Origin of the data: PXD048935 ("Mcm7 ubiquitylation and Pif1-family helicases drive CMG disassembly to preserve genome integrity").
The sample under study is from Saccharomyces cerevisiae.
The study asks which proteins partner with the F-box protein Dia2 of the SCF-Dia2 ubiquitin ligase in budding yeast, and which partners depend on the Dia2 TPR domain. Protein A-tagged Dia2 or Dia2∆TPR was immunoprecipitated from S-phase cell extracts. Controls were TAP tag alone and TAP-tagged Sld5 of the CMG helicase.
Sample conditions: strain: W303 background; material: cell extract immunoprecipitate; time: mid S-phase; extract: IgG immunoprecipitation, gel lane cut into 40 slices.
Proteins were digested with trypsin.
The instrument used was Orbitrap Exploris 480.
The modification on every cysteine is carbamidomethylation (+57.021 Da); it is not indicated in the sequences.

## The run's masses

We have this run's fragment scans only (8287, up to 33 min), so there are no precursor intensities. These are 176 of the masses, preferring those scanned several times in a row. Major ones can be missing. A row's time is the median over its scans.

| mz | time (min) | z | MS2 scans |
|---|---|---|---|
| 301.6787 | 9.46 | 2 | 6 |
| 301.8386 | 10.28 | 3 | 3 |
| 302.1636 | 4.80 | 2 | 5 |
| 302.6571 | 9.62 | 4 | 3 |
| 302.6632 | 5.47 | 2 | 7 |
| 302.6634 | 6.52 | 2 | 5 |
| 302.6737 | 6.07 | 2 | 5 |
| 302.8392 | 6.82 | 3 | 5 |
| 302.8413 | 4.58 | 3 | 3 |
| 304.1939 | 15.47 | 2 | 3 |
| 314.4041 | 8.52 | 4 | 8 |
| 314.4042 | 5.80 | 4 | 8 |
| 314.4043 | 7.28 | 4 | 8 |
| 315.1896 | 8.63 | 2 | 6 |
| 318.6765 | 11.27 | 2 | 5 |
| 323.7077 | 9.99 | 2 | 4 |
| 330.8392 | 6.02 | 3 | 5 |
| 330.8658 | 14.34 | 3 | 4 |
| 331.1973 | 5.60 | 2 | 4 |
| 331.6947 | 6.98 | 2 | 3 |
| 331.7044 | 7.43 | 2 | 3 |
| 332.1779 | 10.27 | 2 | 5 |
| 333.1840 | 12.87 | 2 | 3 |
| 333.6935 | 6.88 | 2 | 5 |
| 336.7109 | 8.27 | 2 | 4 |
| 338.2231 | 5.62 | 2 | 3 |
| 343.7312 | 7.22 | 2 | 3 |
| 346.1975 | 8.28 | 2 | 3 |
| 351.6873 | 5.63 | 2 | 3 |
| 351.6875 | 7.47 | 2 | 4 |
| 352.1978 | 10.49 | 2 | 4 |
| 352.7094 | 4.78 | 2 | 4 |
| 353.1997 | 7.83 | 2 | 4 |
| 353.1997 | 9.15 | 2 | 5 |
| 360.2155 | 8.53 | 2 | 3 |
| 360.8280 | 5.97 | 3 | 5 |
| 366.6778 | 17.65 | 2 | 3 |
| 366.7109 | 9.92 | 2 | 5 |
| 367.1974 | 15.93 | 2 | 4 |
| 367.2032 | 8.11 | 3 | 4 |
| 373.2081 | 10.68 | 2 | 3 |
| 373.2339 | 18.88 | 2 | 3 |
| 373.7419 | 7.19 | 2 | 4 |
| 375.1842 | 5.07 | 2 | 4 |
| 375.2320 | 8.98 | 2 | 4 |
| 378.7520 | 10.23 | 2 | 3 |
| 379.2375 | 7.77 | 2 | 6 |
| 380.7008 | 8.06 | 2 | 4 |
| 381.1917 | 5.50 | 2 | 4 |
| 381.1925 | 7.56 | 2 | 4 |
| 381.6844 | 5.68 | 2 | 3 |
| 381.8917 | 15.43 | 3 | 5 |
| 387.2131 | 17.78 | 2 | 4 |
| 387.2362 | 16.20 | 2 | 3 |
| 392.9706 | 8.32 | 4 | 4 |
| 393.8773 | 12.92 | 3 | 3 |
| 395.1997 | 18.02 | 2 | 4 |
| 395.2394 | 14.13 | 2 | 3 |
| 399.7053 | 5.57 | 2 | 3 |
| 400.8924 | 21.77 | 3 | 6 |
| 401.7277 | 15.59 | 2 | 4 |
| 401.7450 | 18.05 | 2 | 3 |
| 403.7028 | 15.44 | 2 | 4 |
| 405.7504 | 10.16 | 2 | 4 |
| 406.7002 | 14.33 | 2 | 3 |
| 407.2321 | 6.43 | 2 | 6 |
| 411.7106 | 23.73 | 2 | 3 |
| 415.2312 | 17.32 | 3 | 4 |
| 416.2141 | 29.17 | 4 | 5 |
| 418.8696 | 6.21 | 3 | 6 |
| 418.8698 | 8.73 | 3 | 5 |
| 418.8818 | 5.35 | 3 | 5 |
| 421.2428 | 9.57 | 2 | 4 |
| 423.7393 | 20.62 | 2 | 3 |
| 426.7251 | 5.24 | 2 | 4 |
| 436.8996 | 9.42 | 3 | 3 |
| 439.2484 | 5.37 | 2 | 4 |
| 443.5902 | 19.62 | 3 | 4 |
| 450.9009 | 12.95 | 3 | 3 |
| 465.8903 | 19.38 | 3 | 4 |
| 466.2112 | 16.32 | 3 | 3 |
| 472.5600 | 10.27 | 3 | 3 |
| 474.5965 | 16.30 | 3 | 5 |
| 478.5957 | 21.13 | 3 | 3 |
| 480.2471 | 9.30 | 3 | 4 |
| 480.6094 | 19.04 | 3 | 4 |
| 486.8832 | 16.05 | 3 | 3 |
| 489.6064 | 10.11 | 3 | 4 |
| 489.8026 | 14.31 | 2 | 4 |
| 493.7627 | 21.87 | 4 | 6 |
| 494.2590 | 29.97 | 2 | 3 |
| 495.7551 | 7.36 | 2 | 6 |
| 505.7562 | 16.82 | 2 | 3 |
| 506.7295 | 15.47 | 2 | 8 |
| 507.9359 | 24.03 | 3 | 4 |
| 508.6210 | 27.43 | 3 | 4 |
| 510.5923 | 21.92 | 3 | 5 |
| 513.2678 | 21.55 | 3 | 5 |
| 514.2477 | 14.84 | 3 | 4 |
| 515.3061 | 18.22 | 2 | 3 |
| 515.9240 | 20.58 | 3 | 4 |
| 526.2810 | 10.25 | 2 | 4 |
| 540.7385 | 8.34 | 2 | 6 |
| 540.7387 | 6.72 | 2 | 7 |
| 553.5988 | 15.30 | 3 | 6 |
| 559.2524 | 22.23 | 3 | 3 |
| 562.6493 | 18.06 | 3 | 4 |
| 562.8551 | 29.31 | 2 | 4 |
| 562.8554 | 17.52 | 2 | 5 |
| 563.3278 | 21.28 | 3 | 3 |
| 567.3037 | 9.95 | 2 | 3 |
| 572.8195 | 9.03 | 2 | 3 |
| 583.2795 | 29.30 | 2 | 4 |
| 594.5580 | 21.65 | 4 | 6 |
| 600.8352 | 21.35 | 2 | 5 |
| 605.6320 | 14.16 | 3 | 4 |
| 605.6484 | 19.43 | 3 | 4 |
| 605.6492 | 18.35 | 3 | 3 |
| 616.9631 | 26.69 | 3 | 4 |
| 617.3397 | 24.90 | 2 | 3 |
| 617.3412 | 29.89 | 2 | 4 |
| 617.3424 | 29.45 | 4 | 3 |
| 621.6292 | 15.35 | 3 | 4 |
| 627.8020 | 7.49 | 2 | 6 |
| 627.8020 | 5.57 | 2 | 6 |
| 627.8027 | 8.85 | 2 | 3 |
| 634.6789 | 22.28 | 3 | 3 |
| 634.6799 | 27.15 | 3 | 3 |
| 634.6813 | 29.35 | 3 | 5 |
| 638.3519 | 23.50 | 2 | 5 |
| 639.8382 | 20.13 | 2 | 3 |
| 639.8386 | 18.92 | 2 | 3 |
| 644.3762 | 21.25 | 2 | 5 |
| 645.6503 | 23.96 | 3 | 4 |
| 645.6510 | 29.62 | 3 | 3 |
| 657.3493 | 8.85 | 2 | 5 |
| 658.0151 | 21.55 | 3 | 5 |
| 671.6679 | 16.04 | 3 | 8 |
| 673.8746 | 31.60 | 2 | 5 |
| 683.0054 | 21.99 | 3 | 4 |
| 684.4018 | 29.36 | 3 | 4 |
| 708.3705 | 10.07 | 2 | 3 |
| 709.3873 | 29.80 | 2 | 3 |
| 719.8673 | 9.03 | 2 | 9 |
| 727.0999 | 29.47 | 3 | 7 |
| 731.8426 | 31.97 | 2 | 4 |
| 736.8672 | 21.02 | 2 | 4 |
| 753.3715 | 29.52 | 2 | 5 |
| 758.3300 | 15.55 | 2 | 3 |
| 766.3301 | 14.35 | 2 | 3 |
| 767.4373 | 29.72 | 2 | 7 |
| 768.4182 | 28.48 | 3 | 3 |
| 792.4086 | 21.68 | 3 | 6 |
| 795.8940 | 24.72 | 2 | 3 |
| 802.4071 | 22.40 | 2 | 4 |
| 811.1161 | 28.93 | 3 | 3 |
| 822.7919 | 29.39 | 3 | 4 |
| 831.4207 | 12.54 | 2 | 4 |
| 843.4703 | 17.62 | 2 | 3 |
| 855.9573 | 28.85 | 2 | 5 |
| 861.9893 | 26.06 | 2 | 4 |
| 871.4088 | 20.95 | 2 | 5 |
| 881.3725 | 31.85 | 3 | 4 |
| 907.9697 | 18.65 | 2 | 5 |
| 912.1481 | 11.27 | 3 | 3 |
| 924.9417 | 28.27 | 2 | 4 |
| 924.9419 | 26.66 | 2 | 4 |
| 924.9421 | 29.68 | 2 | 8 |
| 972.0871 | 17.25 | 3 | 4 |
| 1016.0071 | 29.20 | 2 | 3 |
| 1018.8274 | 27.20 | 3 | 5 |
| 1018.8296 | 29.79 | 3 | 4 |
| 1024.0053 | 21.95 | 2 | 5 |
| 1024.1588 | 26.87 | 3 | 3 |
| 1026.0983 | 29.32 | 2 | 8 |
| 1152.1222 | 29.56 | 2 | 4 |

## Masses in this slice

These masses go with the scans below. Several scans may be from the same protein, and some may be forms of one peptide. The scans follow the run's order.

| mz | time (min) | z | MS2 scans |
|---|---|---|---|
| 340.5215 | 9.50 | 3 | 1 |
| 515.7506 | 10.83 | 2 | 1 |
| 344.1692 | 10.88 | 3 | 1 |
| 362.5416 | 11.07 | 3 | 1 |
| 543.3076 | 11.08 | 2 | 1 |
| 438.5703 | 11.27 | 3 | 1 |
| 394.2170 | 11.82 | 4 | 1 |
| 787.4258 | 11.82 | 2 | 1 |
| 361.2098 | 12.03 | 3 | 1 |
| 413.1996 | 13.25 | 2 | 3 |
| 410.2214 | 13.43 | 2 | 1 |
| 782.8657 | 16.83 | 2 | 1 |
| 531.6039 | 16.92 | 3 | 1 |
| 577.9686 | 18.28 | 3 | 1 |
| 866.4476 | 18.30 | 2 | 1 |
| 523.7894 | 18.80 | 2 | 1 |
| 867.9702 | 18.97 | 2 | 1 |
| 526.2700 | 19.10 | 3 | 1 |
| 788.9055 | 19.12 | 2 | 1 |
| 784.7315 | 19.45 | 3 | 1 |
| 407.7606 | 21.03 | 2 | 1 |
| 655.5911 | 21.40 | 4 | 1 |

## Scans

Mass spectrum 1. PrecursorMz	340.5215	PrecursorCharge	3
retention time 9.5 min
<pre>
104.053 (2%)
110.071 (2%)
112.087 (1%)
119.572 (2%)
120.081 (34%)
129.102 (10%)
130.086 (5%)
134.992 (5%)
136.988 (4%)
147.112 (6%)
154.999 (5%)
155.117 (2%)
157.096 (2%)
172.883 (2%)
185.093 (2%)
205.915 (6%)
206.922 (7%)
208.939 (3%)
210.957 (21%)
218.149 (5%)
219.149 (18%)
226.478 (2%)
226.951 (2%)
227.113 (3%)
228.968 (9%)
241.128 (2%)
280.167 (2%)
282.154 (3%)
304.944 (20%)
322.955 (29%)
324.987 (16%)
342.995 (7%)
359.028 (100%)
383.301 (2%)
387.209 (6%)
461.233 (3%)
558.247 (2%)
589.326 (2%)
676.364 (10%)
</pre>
Ranked matches:
1) FVPSKNEAK, strong
Protein: Ribosome biogenesis protein ERB1 (ERB1, Q04660)
Peak annotations:
| m/z | ion |
|---|---|
| 120.08 | immonium F |
| 129.10 | y1-H2O |
| 130.09 | y1-NH3 |
| 147.11 | y1 |
| 218.15 | y2 |
| 219.15 | a2 |
| 280.17 | b5^2 |
| 387.21 | y7^2 |
| 461.23 | y4 |
| 589.33 | y5 |
| 676.36 | y6 |

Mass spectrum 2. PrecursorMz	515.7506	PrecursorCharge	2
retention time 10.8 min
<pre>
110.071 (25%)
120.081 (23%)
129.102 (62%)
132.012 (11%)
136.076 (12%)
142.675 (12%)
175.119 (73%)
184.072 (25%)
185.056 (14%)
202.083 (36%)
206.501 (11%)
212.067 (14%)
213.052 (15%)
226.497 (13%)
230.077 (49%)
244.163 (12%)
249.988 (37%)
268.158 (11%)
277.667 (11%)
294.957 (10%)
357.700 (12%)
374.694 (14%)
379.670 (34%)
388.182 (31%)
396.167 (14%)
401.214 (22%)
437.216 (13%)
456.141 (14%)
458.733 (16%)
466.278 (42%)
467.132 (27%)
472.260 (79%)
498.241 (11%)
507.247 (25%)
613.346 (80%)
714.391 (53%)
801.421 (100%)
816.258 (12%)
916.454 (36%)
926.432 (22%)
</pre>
Ranked matches:
1) NDSTFYKR, very strong
Protein: C-1-tetrahydrofolate synthase, mitochondrial (MIS1, P09440)
Peak annotations:
| m/z | ion |
|---|---|
| 120.08 | immonium F |
| 136.08 | immonium Y |
| 175.12 | y1 |
| 202.08 | a2 |
| 212.07 | b2-H2O |
| 213.05 | b2-NH3 |
| 230.08 | b2 |
| 357.70 | y5^2 |
| 401.21 | y6^2 |
| 458.73 | y7^2 |
| 466.28 | y3 |
| 613.35 | y4 |
| 714.39 | y5 |
| 801.42 | y6 |
| 916.45 | y7 |

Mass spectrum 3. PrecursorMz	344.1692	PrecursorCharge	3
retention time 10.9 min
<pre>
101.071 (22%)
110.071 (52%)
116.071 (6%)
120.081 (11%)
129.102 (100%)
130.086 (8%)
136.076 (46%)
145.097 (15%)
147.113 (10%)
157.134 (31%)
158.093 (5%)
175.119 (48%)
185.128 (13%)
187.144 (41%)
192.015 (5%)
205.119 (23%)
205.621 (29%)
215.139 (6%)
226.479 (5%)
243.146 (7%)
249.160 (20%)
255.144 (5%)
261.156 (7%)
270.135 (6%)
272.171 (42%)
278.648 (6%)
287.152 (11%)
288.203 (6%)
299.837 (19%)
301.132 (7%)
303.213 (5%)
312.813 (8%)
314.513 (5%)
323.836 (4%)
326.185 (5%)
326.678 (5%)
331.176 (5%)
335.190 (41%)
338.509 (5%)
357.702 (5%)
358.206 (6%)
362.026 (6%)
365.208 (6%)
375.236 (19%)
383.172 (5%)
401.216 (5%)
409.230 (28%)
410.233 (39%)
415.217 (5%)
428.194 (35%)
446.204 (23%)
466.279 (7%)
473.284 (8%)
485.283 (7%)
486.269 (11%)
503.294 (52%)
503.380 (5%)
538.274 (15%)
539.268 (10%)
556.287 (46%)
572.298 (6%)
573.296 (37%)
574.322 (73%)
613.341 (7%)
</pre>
The same neutral mass as scan 2, at another charge and at about the same time. Recurring here: that scan's y1, y3, y4, y5^2 and y6^2.
Ranked matches:
1) NDSTFYKR, strong
Protein: C-1-tetrahydrofolate synthase, mitochondrial (MIS1, P09440)
Peak annotations:
| m/z | ion |
|---|---|
| 120.08 | immonium F |
| 136.08 | immonium Y |
| 158.09 | y1-NH3 |
| 175.12 | y1 |
| 303.21 | y2 |
| 357.70 | y5^2 |
| 401.22 | y6^2 |
| 466.28 | y3 |
| 613.34 | y4 |

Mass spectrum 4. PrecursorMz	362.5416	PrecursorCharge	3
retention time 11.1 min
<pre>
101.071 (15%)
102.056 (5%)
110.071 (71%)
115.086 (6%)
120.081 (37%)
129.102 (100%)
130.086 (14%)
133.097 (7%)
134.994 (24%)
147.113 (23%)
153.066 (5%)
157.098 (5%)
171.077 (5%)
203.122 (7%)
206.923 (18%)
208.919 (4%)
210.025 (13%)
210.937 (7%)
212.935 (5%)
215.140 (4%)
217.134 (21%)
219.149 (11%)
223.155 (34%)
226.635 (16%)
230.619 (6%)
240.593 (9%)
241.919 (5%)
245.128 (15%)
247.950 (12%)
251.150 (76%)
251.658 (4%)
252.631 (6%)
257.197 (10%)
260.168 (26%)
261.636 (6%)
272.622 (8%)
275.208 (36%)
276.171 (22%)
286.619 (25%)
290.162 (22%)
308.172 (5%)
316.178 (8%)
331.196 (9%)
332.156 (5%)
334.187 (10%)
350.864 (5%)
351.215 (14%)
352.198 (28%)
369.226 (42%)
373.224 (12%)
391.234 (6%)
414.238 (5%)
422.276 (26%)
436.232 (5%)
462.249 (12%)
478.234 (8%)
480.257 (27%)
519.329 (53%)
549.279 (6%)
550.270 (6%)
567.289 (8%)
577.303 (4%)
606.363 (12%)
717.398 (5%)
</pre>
Ranked matches:
1) HLTQSPFKK, very strong
Protein: Ribosome biogenesis protein ERB1 (ERB1, Q04660)
Peak annotations:
| m/z | ion |
|---|---|
| 101.07 | immonium Q |
| 110.07 | immonium H |
| 120.08 | immonium F |
| 129.10 | y1-H2O |
| 130.09 | y1-NH3 |
| 147.11 | y1 |
| 215.14 | internal LT |
| 217.13 | internal PF-CO |
| 223.16 | a2 |
| 245.13 | internal PF |
| 251.15 | b2 |
| 251.66 | y4-NH3^2 |
| 257.20 | y2-H2O |
| 260.17 | y4^2 |
| 275.21 | y2 |
| 276.17 | internal FK |
| 334.19 | b3-H2O |
| 352.20 | b3 |
| 373.22 | internal PFK |
| 422.28 | y3 |
| 462.25 | b4-H2O |
| 480.26 | b4 |
| 519.33 | y4 |
| 549.28 | b5-H2O |
| 567.29 | b5 |
| 606.36 | y5 |
| 717.40 | y6-NH3 |

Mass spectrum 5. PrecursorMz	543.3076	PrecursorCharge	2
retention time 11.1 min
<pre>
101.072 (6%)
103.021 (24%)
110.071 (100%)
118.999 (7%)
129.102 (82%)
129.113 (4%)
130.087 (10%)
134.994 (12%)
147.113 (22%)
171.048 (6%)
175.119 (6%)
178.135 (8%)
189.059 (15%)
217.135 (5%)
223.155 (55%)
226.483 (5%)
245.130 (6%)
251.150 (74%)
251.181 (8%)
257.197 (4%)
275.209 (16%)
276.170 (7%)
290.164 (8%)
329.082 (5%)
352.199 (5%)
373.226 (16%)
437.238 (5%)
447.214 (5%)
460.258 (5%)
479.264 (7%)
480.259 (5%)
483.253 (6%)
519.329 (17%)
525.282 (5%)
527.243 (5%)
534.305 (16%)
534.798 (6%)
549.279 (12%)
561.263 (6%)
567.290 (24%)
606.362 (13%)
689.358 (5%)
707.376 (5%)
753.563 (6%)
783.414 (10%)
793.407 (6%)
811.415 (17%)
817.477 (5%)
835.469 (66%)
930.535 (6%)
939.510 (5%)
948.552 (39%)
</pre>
The same neutral mass as scan 4, at another charge and at about the same time. The peaks in common include scan 4's b2, b3, b4, b5, y1, y2, y4 and y5.
Ranked matches:
1) HLTQSPFKK, very strong
Protein: Ribosome biogenesis protein ERB1 (ERB1, Q04660)
Peak annotations:
| m/z | ion |
|---|---|
| 101.07 | immonium Q |
| 110.07 | immonium H |
| 129.10 | y1-H2O |
| 130.09 | y1-NH3 |
| 147.11 | y1 |
| 217.14 | internal PF-CO |
| 223.16 | a2 |
| 245.13 | internal PF |
| 251.15 | b2 |
| 257.20 | y2-H2O |
| 275.21 | y2 |
| 276.17 | internal FK |
| 352.20 | b3 |
| 373.23 | internal PFK |
| 460.26 | internal SPFK |
| 480.26 | b4 |
| 519.33 | y4 |
| 534.31 | p-H2O^2 |
| 534.80 | p-NH3^2 |
| 549.28 | b5-H2O |
| 567.29 | b5 |
| 606.36 | y5 |
| 783.41 | a7 |
| 793.41 | b7-H2O |
| 811.42 | b7 |
| 835.47 | y7 |
| 930.54 | y8-H2O |
| 939.51 | b8 |
| 948.55 | y8 |

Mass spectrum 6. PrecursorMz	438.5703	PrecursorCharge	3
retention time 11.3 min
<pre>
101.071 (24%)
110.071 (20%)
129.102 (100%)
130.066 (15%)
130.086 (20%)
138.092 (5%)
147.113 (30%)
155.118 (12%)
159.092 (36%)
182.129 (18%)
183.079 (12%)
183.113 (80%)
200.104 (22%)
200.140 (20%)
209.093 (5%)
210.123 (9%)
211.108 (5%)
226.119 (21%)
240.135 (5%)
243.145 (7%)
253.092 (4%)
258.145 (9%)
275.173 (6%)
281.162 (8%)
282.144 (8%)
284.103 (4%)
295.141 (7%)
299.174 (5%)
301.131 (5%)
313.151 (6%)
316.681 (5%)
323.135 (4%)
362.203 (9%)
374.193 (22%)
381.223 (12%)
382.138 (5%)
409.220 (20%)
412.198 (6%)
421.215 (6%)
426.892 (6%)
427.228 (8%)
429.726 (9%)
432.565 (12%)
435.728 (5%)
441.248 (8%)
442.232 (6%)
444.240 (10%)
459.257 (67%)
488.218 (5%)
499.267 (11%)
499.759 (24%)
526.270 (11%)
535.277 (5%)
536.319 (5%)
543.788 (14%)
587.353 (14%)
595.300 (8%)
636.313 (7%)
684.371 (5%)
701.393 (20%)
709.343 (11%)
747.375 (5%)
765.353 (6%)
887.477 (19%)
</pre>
Ranked matches:
1) QVAQWNKPSQK, very strong
Protein: Ribosome biogenesis protein ERB1 (ERB1, Q04660)
Peak annotations:
| m/z | ion |
|---|---|
| 101.07 | a1 |
| 129.10 | y1-H2O |
| 130.09 | y1-NH3 |
| 138.09 | y2^2 |
| 147.11 | y1 |
| 159.09 | immonium W |
| 200.10 | internal AQ |
| 200.14 | a2 |
| 210.12 | b2-H2O |
| 211.11 | b2-NH3 |
| 243.15 | internal NK |
| 258.15 | y2-NH3 |
| 275.17 | y2 |
| 281.16 | b3-H2O |
| 282.14 | b3-NH3 |
| 295.14 | internal PSQ-H2O |
| 299.17 | b3 |
| 301.13 | internal WN |
| 313.15 | internal PSQ |
| 362.20 | y3 |
| 409.22 | b4-H2O |
| 427.23 | b4 |
| 432.57 | p-H2O^3 |
| 435.73 | y7-NH3^2 |
| 441.25 | y4-H2O |
| 442.23 | y4-NH3 |
| 444.24 | y7^2 |
| 459.26 | y4 |
| 499.27 | y8-H2O^2 |
| 499.76 | y8-NH3^2 |
| 535.28 | y9-NH3^2 |
| 543.79 | y9^2 |
| 587.35 | y5 |
| 595.30 | b5-H2O |
| 684.37 | y6-NH3 |
| 701.39 | y6 |
| 709.34 | b6-H2O |
| 887.48 | y7 |

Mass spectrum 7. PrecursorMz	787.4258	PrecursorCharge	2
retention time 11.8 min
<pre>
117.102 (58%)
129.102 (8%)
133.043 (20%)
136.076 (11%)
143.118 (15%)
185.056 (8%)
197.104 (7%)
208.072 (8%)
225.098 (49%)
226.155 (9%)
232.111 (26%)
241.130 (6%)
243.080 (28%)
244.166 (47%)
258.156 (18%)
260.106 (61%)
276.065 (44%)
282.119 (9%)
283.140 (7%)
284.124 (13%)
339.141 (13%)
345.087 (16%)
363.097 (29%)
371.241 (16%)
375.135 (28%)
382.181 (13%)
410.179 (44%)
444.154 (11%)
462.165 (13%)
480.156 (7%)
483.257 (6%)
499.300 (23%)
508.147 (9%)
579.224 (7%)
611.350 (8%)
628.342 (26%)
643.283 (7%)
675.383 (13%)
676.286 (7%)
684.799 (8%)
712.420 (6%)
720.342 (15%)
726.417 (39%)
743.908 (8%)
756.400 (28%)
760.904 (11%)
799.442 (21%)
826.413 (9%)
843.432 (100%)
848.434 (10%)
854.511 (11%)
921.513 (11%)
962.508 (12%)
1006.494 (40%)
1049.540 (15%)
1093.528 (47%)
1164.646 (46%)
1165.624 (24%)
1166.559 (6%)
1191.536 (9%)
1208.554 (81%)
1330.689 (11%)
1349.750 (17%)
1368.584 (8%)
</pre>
Ranked matches:
1) SHGGAPNVKPGQSLPK, very strong
Protein: C-1-tetrahydrofolate synthase, mitochondrial (MIS1, P09440)
Peak annotations:
| m/z | ion |
|---|---|
| 129.10 | y1-H2O |
| 197.10 | a2 |
| 225.10 | b2 |
| 226.16 | y2-H2O |
| 244.17 | y2 |
| 282.12 | b3 |
| 283.14 | internal APN |
| 339.14 | b4 |
| 382.18 | a5 |
| 410.18 | b5 |
| 483.26 | internal PGQSL |
| 611.35 | y6-H2O |
| 675.38 | y14^2 |
| 720.34 | b8 |
| 726.42 | y7 |
| 743.91 | y15^2 |
| 848.43 | b9 |
| 854.51 | y8 |
| 1330.69 | b14 |
| 1349.75 | y14 |

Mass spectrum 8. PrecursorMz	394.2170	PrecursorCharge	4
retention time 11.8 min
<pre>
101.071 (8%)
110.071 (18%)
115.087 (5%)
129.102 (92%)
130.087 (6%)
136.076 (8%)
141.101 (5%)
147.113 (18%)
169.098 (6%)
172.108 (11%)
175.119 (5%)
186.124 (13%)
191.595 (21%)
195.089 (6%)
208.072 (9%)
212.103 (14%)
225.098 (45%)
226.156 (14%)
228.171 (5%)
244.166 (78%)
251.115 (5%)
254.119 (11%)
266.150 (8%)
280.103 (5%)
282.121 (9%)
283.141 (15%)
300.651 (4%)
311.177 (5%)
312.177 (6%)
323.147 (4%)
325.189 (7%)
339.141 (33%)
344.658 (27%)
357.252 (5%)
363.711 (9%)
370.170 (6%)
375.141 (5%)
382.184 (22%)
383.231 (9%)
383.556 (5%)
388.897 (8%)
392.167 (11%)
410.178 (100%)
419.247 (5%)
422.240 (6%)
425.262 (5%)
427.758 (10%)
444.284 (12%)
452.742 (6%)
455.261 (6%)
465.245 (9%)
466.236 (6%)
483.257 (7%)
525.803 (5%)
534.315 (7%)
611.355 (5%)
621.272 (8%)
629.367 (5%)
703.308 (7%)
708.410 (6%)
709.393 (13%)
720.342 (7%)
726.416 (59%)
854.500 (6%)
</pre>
The same neutral mass as scan 7, in a different charge state and at about the same time. The peaks in common include scan 7's b2, b3, b4, b5, b8, y2 and y7.
Ranked matches:
1) SHGGAPNVKPGQSLPK, very strong
Protein: C-1-tetrahydrofolate synthase, mitochondrial (MIS1, P09440)
Peak annotations:
| m/z | ion |
|---|---|
| 101.07 | immonium Q |
| 110.07 | immonium H |
| 129.10 | y1-H2O |
| 130.09 | y1-NH3 |
| 141.10 | internal AP-CO |
| 147.11 | y1 |
| 169.10 | internal AP |
| 195.09 | internal HG |
| 212.10 | internal PN |
| 225.10 | b2 |
| 226.16 | y2-H2O |
| 228.17 | internal VK |
| 244.17 | y2 |
| 254.12 | b6^2 |
| 282.12 | b3 |
| 283.14 | internal APN |
| 323.15 | internal HGGA |
| 339.14 | b4 |
| 357.25 | y3 |
| 363.71 | y7^2 |
| 370.17 | internal PGQS |
| 382.18 | a5 |
| 388.90 | y11^3 |
| 392.17 | b5-H2O |
| 410.18 | b5 |
| 419.25 | y8-NH3^2 |
| 427.76 | y8^2 |
| 444.28 | y4 |
| 483.26 | internal PGQSL |
| 525.80 | y10-NH3^2 |
| 534.32 | y10^2 |
| 611.36 | y6-H2O |
| 621.27 | b7 |
| 629.37 | y6 |
| 708.41 | y7-H2O |
| 709.39 | y7-NH3 |
| 720.34 | b8 |
| 726.42 | y7 |

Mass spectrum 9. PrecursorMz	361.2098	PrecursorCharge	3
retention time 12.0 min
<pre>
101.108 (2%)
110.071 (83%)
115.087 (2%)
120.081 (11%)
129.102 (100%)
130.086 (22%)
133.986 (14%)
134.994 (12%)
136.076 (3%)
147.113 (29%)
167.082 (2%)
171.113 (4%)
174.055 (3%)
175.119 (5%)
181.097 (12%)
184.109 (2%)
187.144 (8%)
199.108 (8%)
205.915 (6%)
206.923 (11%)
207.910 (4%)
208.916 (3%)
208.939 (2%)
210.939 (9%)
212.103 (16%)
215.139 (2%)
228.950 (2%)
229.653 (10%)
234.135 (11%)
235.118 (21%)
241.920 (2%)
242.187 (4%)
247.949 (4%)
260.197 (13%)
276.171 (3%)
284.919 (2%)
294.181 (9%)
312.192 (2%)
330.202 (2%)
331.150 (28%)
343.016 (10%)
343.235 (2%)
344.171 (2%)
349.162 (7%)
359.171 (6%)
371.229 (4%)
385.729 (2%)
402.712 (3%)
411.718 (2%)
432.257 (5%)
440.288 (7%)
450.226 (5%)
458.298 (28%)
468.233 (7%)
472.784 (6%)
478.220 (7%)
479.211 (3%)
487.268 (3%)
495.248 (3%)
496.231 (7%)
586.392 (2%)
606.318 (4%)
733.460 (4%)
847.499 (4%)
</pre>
Ranked matches:
1) HPNFKPTLK, very strong
Protein: C-1-tetrahydrofolate synthase, mitochondrial (MIS1, P09440)
Peak annotations:
| m/z | ion |
|---|---|
| 101.11 | immonium K |
| 110.07 | immonium H |
| 120.08 | immonium F |
| 129.10 | y1-H2O |
| 130.09 | y1-NH3 |
| 147.11 | y1 |
| 171.11 | internal PT-CO |
| 181.10 | internal PT-H2O |
| 184.11 | internal PN-CO |
| 187.14 | internal TL-CO |
| 199.11 | internal PT |
| 212.10 | internal PN |
| 215.14 | internal TL |
| 229.65 | y4^2 |
| 235.12 | b2 |
| 242.19 | y2-H2O |
| 260.20 | y2 |
| 276.17 | internal FK |
| 294.18 | internal PTL-H2O |
| 312.19 | internal PTL |
| 331.15 | b3-H2O |
| 343.24 | y3-H2O |
| 349.16 | b3 |
| 359.17 | internal PNF |
| 402.71 | b7-H2O^2 |
| 411.72 | b7^2 |
| 440.29 | y4-H2O |
| 458.30 | y4 |
| 468.23 | a4 |
| 472.78 | y8^2 |
| 478.22 | b4-H2O |
| 487.27 | internal PNFK |
| 496.23 | b4 |
| 586.39 | y5 |
| 606.32 | b5-H2O |
| 733.46 | y6 |
| 847.50 | y7 |

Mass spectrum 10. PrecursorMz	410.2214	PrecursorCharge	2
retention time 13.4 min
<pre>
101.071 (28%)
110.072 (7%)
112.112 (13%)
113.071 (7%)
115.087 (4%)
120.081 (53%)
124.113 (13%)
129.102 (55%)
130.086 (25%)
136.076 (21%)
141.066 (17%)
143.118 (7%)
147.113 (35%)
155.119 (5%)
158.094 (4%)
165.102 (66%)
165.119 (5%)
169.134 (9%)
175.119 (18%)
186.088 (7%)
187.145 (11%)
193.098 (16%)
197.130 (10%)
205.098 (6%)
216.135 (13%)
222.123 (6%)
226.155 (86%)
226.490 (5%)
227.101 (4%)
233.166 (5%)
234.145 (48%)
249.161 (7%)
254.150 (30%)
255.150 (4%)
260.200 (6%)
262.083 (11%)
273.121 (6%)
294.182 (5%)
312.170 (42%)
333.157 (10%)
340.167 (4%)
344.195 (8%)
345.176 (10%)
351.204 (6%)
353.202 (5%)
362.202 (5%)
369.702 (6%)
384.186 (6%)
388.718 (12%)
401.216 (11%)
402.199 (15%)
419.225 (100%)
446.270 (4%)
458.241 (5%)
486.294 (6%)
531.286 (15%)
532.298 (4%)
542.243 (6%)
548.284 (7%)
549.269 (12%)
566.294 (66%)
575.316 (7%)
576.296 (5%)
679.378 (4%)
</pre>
Ranked matches:
1) AKNSGQSK, weak
Protein: U3 small nucleolar RNA-associated protein 14 (UTP14, Q04500), if the peptide is right
Peak annotations:
| m/z | ion |
|---|---|
| 101.07 | immonium Q |
| 129.10 | y1-H2O |
| 130.09 | y1-NH3 |
| 147.11 | y1 |
| 216.14 | y2-H2O |
| 234.15 | y2 |
| 273.12 | internal SGQ |
| 344.20 | y3-H2O |
| 345.18 | y3-NH3 |
| 362.20 | y3 |
| 384.19 | b4-NH3 |
| 401.22 | b4 |
| 402.20 | y4-NH3 |
| 419.23 | y4 |
| 458.24 | b5 |

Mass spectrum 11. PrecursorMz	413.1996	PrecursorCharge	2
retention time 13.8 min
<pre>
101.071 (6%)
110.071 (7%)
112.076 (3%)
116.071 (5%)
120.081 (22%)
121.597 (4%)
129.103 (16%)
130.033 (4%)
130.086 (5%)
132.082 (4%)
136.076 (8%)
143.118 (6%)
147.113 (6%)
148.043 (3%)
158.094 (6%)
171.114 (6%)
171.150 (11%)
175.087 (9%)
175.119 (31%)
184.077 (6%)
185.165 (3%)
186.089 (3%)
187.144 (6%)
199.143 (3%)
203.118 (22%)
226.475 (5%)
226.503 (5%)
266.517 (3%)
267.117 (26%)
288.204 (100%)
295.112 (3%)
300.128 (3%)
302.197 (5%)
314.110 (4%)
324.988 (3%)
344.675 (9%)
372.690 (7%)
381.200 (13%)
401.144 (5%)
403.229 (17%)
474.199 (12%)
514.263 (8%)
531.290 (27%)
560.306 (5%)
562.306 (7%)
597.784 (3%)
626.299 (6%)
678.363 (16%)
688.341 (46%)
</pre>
Ranked matches: unassigned

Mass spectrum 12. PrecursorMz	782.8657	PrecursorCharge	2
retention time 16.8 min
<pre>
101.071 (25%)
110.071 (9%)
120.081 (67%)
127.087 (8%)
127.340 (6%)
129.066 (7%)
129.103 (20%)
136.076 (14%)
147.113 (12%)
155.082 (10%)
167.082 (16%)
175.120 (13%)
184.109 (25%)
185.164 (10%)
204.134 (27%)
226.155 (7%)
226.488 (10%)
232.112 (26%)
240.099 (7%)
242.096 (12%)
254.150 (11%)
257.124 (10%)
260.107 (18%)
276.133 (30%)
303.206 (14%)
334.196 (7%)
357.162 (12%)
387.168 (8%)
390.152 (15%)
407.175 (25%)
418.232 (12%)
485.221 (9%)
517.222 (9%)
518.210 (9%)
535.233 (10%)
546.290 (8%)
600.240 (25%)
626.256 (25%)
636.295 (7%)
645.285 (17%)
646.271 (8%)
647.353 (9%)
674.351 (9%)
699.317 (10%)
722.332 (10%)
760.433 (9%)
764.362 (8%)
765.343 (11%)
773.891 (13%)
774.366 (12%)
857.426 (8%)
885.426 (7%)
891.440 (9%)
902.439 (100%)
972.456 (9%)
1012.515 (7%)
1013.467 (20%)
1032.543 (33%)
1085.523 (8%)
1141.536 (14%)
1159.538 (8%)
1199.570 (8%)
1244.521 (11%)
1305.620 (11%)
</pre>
Ranked matches:
1) QMFQQPMQQDVGK, very strong
Protein: Nonsense-mediated mRNA decay factor EBS1 (EBS1, Q03466)
Peak annotations:
| m/z | ion |
|---|---|
| 101.07 | a1 |
| 120.08 | immonium F |
| 129.10 | y1-H2O |
| 147.11 | y1 |
| 204.13 | y2 |
| 232.11 | a2 |
| 242.10 | b2-H2O |
| 257.12 | internal QQ |
| 260.11 | b2 |
| 276.13 | internal FQ |
| 303.21 | y3 |
| 357.16 | internal QPM |
| 390.15 | b3-NH3 |
| 407.18 | b3 |
| 418.23 | y4 |
| 485.22 | internal QQPM |
| 517.22 | b4-H2O |
| 518.21 | b4-NH3 |
| 535.23 | b4 |
| 546.29 | y5 |
| 645.29 | b5-H2O |
| 646.27 | b5-NH3 |
| 674.35 | y6 |
| 699.32 | internal PMQQDV |
| 774.37 | p-NH3^2 |
| 885.43 | y8-NH3 |
| 902.44 | y8 |
| 1013.47 | y9-NH3 |
| 1141.54 | y10-NH3 |
| 1244.52 | b10-H2O |
| 1305.62 | y11 |

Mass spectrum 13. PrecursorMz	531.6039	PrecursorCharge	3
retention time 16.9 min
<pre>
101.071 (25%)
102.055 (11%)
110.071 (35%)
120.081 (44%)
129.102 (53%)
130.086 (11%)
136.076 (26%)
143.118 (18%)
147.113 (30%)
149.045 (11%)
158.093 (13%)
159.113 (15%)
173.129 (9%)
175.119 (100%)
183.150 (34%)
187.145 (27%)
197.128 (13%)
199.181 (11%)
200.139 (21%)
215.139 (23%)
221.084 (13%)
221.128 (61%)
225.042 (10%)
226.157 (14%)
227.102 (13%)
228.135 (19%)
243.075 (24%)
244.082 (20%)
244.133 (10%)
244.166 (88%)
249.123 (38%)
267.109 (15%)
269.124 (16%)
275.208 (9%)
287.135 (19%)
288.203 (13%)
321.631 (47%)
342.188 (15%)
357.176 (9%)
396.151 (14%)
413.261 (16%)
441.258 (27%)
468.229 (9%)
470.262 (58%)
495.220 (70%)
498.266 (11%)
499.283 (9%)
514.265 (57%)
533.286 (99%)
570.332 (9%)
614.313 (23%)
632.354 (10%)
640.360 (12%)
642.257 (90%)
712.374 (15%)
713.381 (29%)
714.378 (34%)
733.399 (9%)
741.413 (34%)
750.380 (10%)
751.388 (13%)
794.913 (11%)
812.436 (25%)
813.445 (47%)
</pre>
Ranked matches:
1) HEEVM[Oxidation]PLTAVPEPK, very strong
Protein: Ribosome biogenesis protein ERB1 (ERB1, Q04660)
Peak annotations:
| m/z | ion |
|---|---|
| 102.06 | immonium E |
| 110.07 | immonium H |
| 129.10 | y1-H2O |
| 130.09 | y1-NH3 |
| 147.11 | y1 |
| 226.16 | y2-H2O |
| 244.17 | y2 |
| 267.11 | b2 |
| 321.63 | b5^2 |
| 396.15 | b3 |
| 470.26 | y4 |
| 495.22 | b4 |
| 640.36 | y6 |
| 642.26 | b5 |
| 741.41 | y7 |

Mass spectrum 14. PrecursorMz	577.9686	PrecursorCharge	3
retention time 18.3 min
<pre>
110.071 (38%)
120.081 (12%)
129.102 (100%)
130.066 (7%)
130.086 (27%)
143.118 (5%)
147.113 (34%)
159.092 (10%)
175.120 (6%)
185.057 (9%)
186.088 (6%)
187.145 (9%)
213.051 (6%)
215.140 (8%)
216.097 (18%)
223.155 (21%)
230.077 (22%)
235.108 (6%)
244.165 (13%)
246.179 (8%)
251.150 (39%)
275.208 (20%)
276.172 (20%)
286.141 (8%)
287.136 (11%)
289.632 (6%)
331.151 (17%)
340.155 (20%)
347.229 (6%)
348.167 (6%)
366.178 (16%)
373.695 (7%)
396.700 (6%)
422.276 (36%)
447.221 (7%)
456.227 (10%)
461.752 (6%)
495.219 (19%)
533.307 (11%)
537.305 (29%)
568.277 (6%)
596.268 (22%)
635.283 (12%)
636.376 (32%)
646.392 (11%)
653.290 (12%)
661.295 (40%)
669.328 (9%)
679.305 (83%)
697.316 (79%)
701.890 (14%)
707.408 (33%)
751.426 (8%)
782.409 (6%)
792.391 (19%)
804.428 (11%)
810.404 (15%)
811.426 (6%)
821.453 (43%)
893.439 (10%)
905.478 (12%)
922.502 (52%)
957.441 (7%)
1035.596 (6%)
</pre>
Ranked matches:
1) HLDETTITNAVDFKK, very strong
Protein: C-1-tetrahydrofolate synthase, mitochondrial (MIS1, P09440)
Peak annotations:
| m/z | ion |
|---|---|
| 110.07 | immonium H |
| 120.08 | immonium F |
| 129.10 | y1-H2O |
| 130.09 | y1-NH3 |
| 147.11 | y1 |
| 186.09 | internal NA |
| 187.15 | internal TI-CO |
| 215.14 | internal TI |
| 216.10 | internal TN |
| 223.16 | a2 |
| 251.15 | b2 |
| 275.21 | y2 |
| 276.17 | internal FK |
| 286.14 | internal AVD |
| 287.14 | internal TNA |
| 289.63 | b5-H2O^2 |
| 340.16 | b6-H2O^2 |
| 348.17 | b3-H2O |
| 366.18 | b3 |
| 396.70 | b7-H2O^2 |
| 422.28 | y3 |
| 447.22 | b8-H2O^2 |
| 456.23 | b8^2 |
| 461.75 | y8^2 |
| 495.22 | b4 |
| 537.31 | y4 |
| 568.28 | a5 |
| 596.27 | b5 |
| 636.38 | y5 |
| 679.31 | b6-H2O |
| 697.32 | b6 |
| 707.41 | y6 |
| 782.41 | a7 |
| 792.39 | b7-H2O |
| 804.43 | y7-NH3 |
| 810.40 | b7 |
| 821.45 | y7 |
| 893.44 | b8-H2O |
| 905.48 | y8-NH3 |
| 922.50 | y8 |
| 1035.60 | y9 |

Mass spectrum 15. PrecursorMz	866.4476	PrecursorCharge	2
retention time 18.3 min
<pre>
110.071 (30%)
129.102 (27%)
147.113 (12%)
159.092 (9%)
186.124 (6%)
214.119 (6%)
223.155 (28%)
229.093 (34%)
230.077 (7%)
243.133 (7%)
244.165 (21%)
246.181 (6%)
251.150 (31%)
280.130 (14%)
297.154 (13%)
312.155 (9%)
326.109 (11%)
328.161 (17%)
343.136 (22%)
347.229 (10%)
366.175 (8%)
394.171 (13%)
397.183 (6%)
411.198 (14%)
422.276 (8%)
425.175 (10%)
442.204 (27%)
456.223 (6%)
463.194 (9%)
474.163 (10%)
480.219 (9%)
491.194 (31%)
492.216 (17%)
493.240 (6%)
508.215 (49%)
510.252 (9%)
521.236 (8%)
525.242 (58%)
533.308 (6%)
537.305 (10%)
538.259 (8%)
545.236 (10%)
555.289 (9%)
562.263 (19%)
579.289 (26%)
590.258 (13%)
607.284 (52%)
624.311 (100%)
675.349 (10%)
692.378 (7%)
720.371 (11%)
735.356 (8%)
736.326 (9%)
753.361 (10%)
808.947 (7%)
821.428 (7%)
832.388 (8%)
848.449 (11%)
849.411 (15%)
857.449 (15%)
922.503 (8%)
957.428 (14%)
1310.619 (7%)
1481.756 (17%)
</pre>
The same neutral mass as scan 14, in a different charge state and at about the same time. The peaks in common include that scan's b2, b3, b8^2, y1, y3, y4 and y8.
Ranked matches:
1) HLDETTITNAVDFKK, very strong
Protein: C-1-tetrahydrofolate synthase, mitochondrial (MIS1, P09440)
Peak annotations:
| m/z | ion |
|---|---|
| 110.07 | immonium H |
| 129.10 | y1-H2O |
| 147.11 | y1 |
| 223.16 | a2 |
| 251.15 | b2 |
| 366.18 | b3 |
| 422.28 | y3 |
| 456.22 | b8^2 |
| 537.31 | y4 |
| 675.35 | y12-NH3^2 |
| 857.45 | p-H2O^2 |
| 922.50 | y8 |
| 1310.62 | b12 |
| 1481.76 | y13 |

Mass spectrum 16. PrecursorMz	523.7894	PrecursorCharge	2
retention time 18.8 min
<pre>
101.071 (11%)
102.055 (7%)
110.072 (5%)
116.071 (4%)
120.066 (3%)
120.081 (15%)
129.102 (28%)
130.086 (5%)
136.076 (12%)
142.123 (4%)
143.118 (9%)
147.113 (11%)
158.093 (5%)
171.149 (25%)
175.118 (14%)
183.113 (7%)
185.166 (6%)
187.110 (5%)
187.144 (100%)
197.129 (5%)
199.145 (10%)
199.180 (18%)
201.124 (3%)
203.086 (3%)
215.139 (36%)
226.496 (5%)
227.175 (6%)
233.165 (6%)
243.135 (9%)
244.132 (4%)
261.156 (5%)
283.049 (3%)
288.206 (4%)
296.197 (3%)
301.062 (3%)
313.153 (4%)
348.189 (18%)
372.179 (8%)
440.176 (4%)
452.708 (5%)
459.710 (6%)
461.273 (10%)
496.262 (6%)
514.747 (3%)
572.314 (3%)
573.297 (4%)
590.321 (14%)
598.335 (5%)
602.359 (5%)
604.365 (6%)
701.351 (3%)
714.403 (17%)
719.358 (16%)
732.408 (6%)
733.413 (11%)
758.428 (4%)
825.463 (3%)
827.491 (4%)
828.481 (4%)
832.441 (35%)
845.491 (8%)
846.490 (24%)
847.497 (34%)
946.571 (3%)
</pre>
Ranked matches:
1) TLLEEISNK, very strong
Protein: Nonsense-mediated mRNA decay factor EBS1 (EBS1, Q03466)
Peak annotations:
| m/z | ion |
|---|---|
| 102.06 | immonium E |
| 129.10 | y1-H2O |
| 130.09 | y1-NH3 |
| 147.11 | y1 |
| 183.11 | internal IS-H2O |
| 187.14 | a2 |
| 197.13 | b2-H2O |
| 199.18 | internal LL-CO |
| 201.12 | internal IS |
| 215.14 | b2 |
| 227.18 | internal LL |
| 243.14 | internal LE |
| 244.13 | y2-NH3 |
| 261.16 | y2 |
| 348.19 | y3 |
| 372.18 | internal LEE |
| 461.27 | y4 |
| 590.32 | y5 |
| 701.35 | y6-H2O |
| 719.36 | y6 |
| 832.44 | y7 |

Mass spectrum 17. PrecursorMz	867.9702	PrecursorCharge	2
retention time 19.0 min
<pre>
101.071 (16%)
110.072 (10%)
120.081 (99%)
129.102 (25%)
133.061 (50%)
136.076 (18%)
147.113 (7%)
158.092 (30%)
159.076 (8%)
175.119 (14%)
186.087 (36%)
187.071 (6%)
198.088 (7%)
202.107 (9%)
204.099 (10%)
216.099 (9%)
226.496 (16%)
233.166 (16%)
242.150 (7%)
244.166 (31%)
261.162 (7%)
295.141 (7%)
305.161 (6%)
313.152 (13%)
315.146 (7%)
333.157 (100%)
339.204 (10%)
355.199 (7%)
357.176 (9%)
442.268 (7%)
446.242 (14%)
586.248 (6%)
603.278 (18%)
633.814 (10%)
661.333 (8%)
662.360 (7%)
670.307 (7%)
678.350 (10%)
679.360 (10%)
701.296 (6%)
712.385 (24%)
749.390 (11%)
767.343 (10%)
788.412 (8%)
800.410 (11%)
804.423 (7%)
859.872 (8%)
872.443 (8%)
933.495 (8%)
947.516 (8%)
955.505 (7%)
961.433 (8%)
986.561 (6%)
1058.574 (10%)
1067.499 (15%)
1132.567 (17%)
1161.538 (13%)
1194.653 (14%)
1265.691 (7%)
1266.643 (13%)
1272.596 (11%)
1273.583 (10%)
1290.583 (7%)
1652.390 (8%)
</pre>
Ranked matches:
1) GAVELAHAVVDATKEPK, very strong
Protein: C-1-tetrahydrofolate synthase, mitochondrial (MIS1, P09440)
Peak annotations:
| m/z | ion |
|---|---|
| 101.07 | a2 |
| 110.07 | immonium H |
| 129.10 | y1-H2O |
| 147.11 | y1 |
| 244.17 | y2 |
| 355.20 | y3-H2O |
| 357.18 | b4 |
| 678.35 | b7 |
| 749.39 | b8 |
| 788.41 | y7 |
| 947.52 | b10 |
| 986.56 | y9 |
| 1194.65 | y11 |
| 1265.69 | y12 |

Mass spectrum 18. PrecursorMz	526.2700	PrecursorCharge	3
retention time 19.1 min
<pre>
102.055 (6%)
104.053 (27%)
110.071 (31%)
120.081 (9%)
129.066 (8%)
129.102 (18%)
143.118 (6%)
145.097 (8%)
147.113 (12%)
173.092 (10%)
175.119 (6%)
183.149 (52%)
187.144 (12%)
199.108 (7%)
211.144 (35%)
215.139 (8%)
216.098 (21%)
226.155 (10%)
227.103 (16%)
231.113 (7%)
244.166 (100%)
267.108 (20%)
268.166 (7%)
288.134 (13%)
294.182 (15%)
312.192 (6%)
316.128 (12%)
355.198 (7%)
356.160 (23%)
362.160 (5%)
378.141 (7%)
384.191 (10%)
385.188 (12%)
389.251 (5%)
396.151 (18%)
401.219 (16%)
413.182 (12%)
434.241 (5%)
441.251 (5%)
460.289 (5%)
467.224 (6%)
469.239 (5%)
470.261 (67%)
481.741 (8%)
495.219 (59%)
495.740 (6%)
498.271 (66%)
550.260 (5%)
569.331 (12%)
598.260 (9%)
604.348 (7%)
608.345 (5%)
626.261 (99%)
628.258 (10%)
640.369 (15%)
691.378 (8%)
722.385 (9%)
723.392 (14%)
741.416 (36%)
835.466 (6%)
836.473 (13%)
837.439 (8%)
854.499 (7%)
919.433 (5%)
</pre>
Relative to scan 13, this peptide measures about 16.00 Da lighter. Recurring here: scan 13's b2, b3, b4, y1, y2, y4, y6 and y7. Shifted by that mass: that scan's b5 to 626.26.
Ranked matches:
1) HEEVMPLTAVPEPK, strong
Protein: Ribosome biogenesis protein ERB1 (ERB1, Q04660)
Peak annotations:
| m/z | ion |
|---|---|
| 102.06 | immonium E |
| 104.05 | immonium M |
| 110.07 | immonium H |
| 129.10 | y1-H2O |
| 145.10 | internal TA-CO |
| 147.11 | y1 |
| 173.09 | internal TA |
| 183.15 | internal PL-CO |
| 187.14 | internal LT-CO |
| 199.11 | internal PE-CO |
| 211.14 | internal PL |
| 215.14 | internal LT |
| 226.16 | y2-H2O |
| 227.10 | internal PE |
| 244.17 | y2 |
| 267.11 | b2 |
| 268.17 | internal AVP |
| 294.18 | internal PLT-H2O |
| 312.19 | internal PLT |
| 355.20 | y3-H2O |
| 362.16 | b6^2 |
| 378.14 | b3-H2O |
| 396.15 | b3 |
| 441.25 | internal VMPL |
| 467.22 | a4 |
| 470.26 | y4 |
| 495.22 | b4 |
| 495.74 | b9-H2O^2 |
| 569.33 | y5 |
| 626.26 | b5 |
| 640.37 | y6 |
| 741.42 | y7 |
| 854.50 | y8 |
| 919.43 | b8-H2O |

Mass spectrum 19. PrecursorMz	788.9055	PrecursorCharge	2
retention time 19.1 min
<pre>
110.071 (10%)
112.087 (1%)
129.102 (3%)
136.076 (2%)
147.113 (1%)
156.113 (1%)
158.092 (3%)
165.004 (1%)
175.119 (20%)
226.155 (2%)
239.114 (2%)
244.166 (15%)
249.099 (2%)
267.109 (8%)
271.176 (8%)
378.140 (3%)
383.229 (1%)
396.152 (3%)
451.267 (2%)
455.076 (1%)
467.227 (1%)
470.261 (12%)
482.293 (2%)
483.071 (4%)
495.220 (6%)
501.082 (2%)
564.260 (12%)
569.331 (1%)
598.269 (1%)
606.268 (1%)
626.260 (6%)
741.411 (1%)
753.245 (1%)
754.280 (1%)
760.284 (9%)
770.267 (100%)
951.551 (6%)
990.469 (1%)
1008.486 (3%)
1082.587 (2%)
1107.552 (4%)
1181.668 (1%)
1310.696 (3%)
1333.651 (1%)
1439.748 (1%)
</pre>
The same neutral mass as scan 18, at another charge and at about the same time. The peaks in common include that scan's b3, b4, b5, y1, y2, y4, y5 and y7.
Ranked matches:
1) HEEVMPLTAVPEPK, very strong
Protein: Ribosome biogenesis protein ERB1 (ERB1, Q04660)
Peak annotations:
| m/z | ion |
|---|---|
| 110.07 | immonium H |
| 129.10 | y1-H2O |
| 147.11 | y1 |
| 226.16 | y2-H2O |
| 239.11 | a2 |
| 244.17 | y2 |
| 249.10 | b2-H2O |
| 267.11 | b2 |
| 378.14 | b3-H2O |
| 383.23 | internal PLTA |
| 396.15 | b3 |
| 467.23 | a4 |
| 470.26 | y4 |
| 495.22 | b4 |
| 569.33 | y5 |
| 598.27 | a5 |
| 626.26 | b5 |
| 741.41 | y7 |
| 951.55 | y9 |
| 990.47 | b9-H2O |
| 1008.49 | b9 |
| 1082.59 | y10 |
| 1107.55 | b10 |
| 1181.67 | y11 |
| 1310.70 | y12 |
| 1333.65 | b12 |
| 1439.75 | y13 |

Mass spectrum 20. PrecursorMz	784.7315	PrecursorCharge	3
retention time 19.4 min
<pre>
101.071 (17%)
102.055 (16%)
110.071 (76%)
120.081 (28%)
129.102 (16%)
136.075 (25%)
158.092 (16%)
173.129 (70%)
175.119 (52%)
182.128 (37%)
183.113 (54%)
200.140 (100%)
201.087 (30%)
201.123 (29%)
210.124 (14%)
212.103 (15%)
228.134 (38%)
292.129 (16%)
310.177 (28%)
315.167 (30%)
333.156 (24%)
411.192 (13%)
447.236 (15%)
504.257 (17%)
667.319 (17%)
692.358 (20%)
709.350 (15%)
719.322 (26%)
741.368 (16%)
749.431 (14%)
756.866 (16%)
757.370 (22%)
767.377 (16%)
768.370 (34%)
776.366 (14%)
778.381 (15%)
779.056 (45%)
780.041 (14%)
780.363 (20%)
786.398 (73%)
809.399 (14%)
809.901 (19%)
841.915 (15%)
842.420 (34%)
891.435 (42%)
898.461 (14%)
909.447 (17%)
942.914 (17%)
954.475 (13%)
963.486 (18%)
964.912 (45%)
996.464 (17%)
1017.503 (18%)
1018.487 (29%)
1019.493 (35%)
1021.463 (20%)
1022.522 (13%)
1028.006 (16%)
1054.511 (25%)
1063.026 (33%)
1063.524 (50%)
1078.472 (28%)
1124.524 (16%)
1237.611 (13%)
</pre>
Ranked matches:
1) QVAEELGIHSHELELYGHYK, strong
Protein: C-1-tetrahydrofolate synthase, mitochondrial (MIS1, P09440)
Peak annotations:
| m/z | ion |
|---|---|
| 101.07 | a1 |
| 102.06 | immonium E |
| 110.07 | immonium H |
| 129.10 | y1-H2O |
| 136.08 | immonium Y |
| 200.14 | a2 |
| 210.12 | b2-H2O |
| 228.13 | b2 |
| 310.18 | y2 |
| 411.19 | b4-NH3 |
| 447.24 | y3 |
| 504.26 | y4 |
| 667.32 | y5 |
| 709.35 | b7-H2O |
| 756.87 | y12^2 |
| 757.37 | y12^2 M+1 |
| 778.38 | b14-NH3^2 |
| 779.06 | p-NH3^3 |
| 841.92 | y14^2 |
| 891.44 | y7-H2O |
| 898.46 | y15^2 |
| 909.45 | y7 |
| 954.48 | y16-NH3^2 |
| 1018.49 | y17-H2O^2 |
| 1022.52 | y8 |
| 1054.51 | y18-NH3^2 |
| 1063.03 | y18^2 |
| 1063.52 | y18^2 M+1 |

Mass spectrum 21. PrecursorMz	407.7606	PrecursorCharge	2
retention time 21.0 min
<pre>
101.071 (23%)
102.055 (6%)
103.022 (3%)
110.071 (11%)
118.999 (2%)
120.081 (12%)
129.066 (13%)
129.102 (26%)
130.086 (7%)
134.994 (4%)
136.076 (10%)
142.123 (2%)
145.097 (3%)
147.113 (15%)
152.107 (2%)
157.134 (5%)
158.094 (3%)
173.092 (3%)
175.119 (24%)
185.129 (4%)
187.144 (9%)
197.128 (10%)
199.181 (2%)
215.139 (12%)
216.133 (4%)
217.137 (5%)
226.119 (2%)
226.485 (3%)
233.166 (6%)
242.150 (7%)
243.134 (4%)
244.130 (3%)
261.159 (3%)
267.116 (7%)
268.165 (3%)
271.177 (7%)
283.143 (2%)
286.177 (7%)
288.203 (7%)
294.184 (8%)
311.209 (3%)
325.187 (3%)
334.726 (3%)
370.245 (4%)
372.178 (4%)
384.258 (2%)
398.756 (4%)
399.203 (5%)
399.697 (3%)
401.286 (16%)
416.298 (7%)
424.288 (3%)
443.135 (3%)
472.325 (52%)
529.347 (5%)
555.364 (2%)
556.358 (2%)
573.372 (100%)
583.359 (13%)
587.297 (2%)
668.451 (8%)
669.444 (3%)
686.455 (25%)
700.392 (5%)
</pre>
Ranked matches:
1) GALTALLR, very strong
Protein: C-1-tetrahydrofolate synthase, mitochondrial (MIS1, P09440) (or a close relative)
Peak annotations:
| m/z | ion |
|---|---|
| 101.07 | a2 |
| 129.07 | b2 |
| 145.10 | internal TA-CO |
| 157.13 | internal AL-CO |
| 158.09 | y1-NH3 |
| 173.09 | internal TA |
| 175.12 | y1 |
| 185.13 | internal AL |
| 187.14 | internal LT-CO |
| 197.13 | internal LT-H2O |
| 215.14 | internal LT |
| 242.15 | b3 |
| 268.17 | internal ALT-H2O |
| 271.18 | y2-NH3 |
| 286.18 | internal ALT |
| 288.20 | y2 |
| 325.19 | b4-H2O |
| 334.73 | y6-H2O^2 |
| 370.25 | y7-H2O^2 |
| 384.26 | y3-NH3 |
| 398.76 | p-H2O^2 |
| 401.29 | y3 |
| 472.33 | y4 |
| 555.36 | y5-H2O |
| 573.37 | y5 |
| 668.45 | y6-H2O |
| 686.46 | y6 |

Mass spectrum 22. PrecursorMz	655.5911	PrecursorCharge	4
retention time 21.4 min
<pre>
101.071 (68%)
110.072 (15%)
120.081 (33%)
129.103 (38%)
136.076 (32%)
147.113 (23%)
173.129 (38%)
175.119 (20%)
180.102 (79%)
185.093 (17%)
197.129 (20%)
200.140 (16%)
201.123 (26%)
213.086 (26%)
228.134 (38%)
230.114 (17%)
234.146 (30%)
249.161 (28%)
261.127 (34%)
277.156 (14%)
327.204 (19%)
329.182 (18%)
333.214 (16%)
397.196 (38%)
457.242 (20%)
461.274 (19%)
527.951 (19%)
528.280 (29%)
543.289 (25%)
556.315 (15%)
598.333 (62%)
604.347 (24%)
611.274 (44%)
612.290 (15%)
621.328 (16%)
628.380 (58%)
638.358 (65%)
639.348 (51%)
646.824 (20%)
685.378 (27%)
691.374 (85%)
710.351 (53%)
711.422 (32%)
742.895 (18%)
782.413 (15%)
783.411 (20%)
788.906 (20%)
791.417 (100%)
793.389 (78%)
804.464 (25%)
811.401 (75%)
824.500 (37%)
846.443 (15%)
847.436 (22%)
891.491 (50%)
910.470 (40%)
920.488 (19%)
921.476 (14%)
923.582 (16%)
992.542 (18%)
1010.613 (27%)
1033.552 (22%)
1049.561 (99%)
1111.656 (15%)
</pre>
Ranked matches:
1) KGDYFVTVQPDSGNTSVLIHQVSK, very strong
Protein: Ribosome biogenesis protein ERB1 (ERB1, Q04660)
Peak annotations:
| m/z | ion |
|---|---|
| 101.07 | immonium Q |
| 110.07 | immonium H |
| 120.08 | immonium F |
| 129.10 | y1-H2O |
| 136.08 | immonium Y |
| 147.11 | y1 |
| 173.13 | internal VT-CO |
| 185.09 | internal PD-CO |
| 200.14 | internal VQ-CO |
| 201.12 | internal VT |
| 213.09 | internal PD |
| 228.13 | internal VQ |
| 234.15 | y2 |
| 329.18 | internal TVQ |
| 333.21 | y3 |
| 397.20 | b7-H2O^2 |
| 461.27 | y4 |
| 527.95 | y15^3 |
| 598.33 | y5 |
| 604.35 | y11-H2O^2 |
| 685.38 | y13^2 |
| 710.35 | b6 |
| 711.42 | y6 |
| 742.90 | y14^2 |
| 782.41 | y15-H2O^2 |
| 783.41 | a7 |
| 791.42 | y15^2 |
| 793.39 | b7-H2O |
| 811.40 | b7 |
| 824.50 | y7 |
| 846.44 | y16-H2O^2 |
| 910.47 | b8 |
| 923.58 | y8 |
| 1010.61 | y9 |
| 1111.66 | y10 |

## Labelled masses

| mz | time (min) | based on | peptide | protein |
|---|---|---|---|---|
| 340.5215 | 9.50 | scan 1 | FVPSKNEAK | ERB1 |
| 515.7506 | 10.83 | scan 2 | NDSTFYKR | MIS1 |
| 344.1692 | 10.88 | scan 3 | NDSTFYKR | MIS1 |
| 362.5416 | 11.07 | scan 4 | HLTQSPFKK | ERB1 |
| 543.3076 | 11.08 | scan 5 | HLTQSPFKK | ERB1 |
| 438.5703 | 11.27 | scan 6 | QVAQWNKPSQK | ERB1 |
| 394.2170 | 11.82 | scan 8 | SHGGAPNVKPGQSLPK | MIS1 |
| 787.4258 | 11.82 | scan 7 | SHGGAPNVKPGQSLPK | MIS1 |
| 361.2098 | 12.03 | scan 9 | HPNFKPTLK | MIS1 |
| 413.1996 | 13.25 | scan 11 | no label | - |
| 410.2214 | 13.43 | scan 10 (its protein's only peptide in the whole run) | AKNSGQSK (only a guess) | UTP14, if the peptide is right (rests on one peptide) |
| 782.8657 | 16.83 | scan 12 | QMFQQPMQQDVGK | EBS1 |
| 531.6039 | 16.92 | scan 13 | HEEVM[Oxidation]PLTAVPEPK | ERB1 |
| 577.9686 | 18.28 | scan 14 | HLDETTITNAVDFKK | MIS1 |
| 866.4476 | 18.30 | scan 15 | HLDETTITNAVDFKK | MIS1 |
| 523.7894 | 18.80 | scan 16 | TLLEEISNK | EBS1 |
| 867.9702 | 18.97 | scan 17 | GAVELAHAVVDATKEPK | MIS1 |
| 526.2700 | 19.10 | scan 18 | HEEVMPLTAVPEPK | ERB1 |
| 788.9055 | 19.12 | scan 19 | HEEVMPLTAVPEPK | ERB1 |
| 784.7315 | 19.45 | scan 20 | QVAEELGIHSHELELYGHYK | MIS1 |
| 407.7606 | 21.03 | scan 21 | GALTALLR | MIS1 (or a close relative) |
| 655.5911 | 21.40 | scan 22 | KGDYFVTVQPDSGNTSVLIHQVSK | ERB1 |

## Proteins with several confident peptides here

- Scans 1, 4, 5, 6, 13, 18, 19 and 22: 5 peptides of Ribosome biogenesis protein ERB1 (ERB1, Q04660). These scans cover residues 250-263, 266-274, 571-581 and 605-637 of its 807 residues.
- Scans 2, 3, 7, 8, 9, 14, 15, 17, 20 and 21: 7 peptides of C-1-tetrahydrofolate synthase, mitochondrial (MIS1, P09440). These scans cover residues 62-70, 137-151, 361-380, 500-507, 638-645, 747-762 and 835-851 of its 975 residues. 1 of the peptides could also come from a close relative.
- Scans 12 and 16: 2 peptides of Nonsense-mediated mRNA decay factor EBS1 (EBS1, Q03466). These scans cover residues 211-219 and 848-860 of its 884 residues.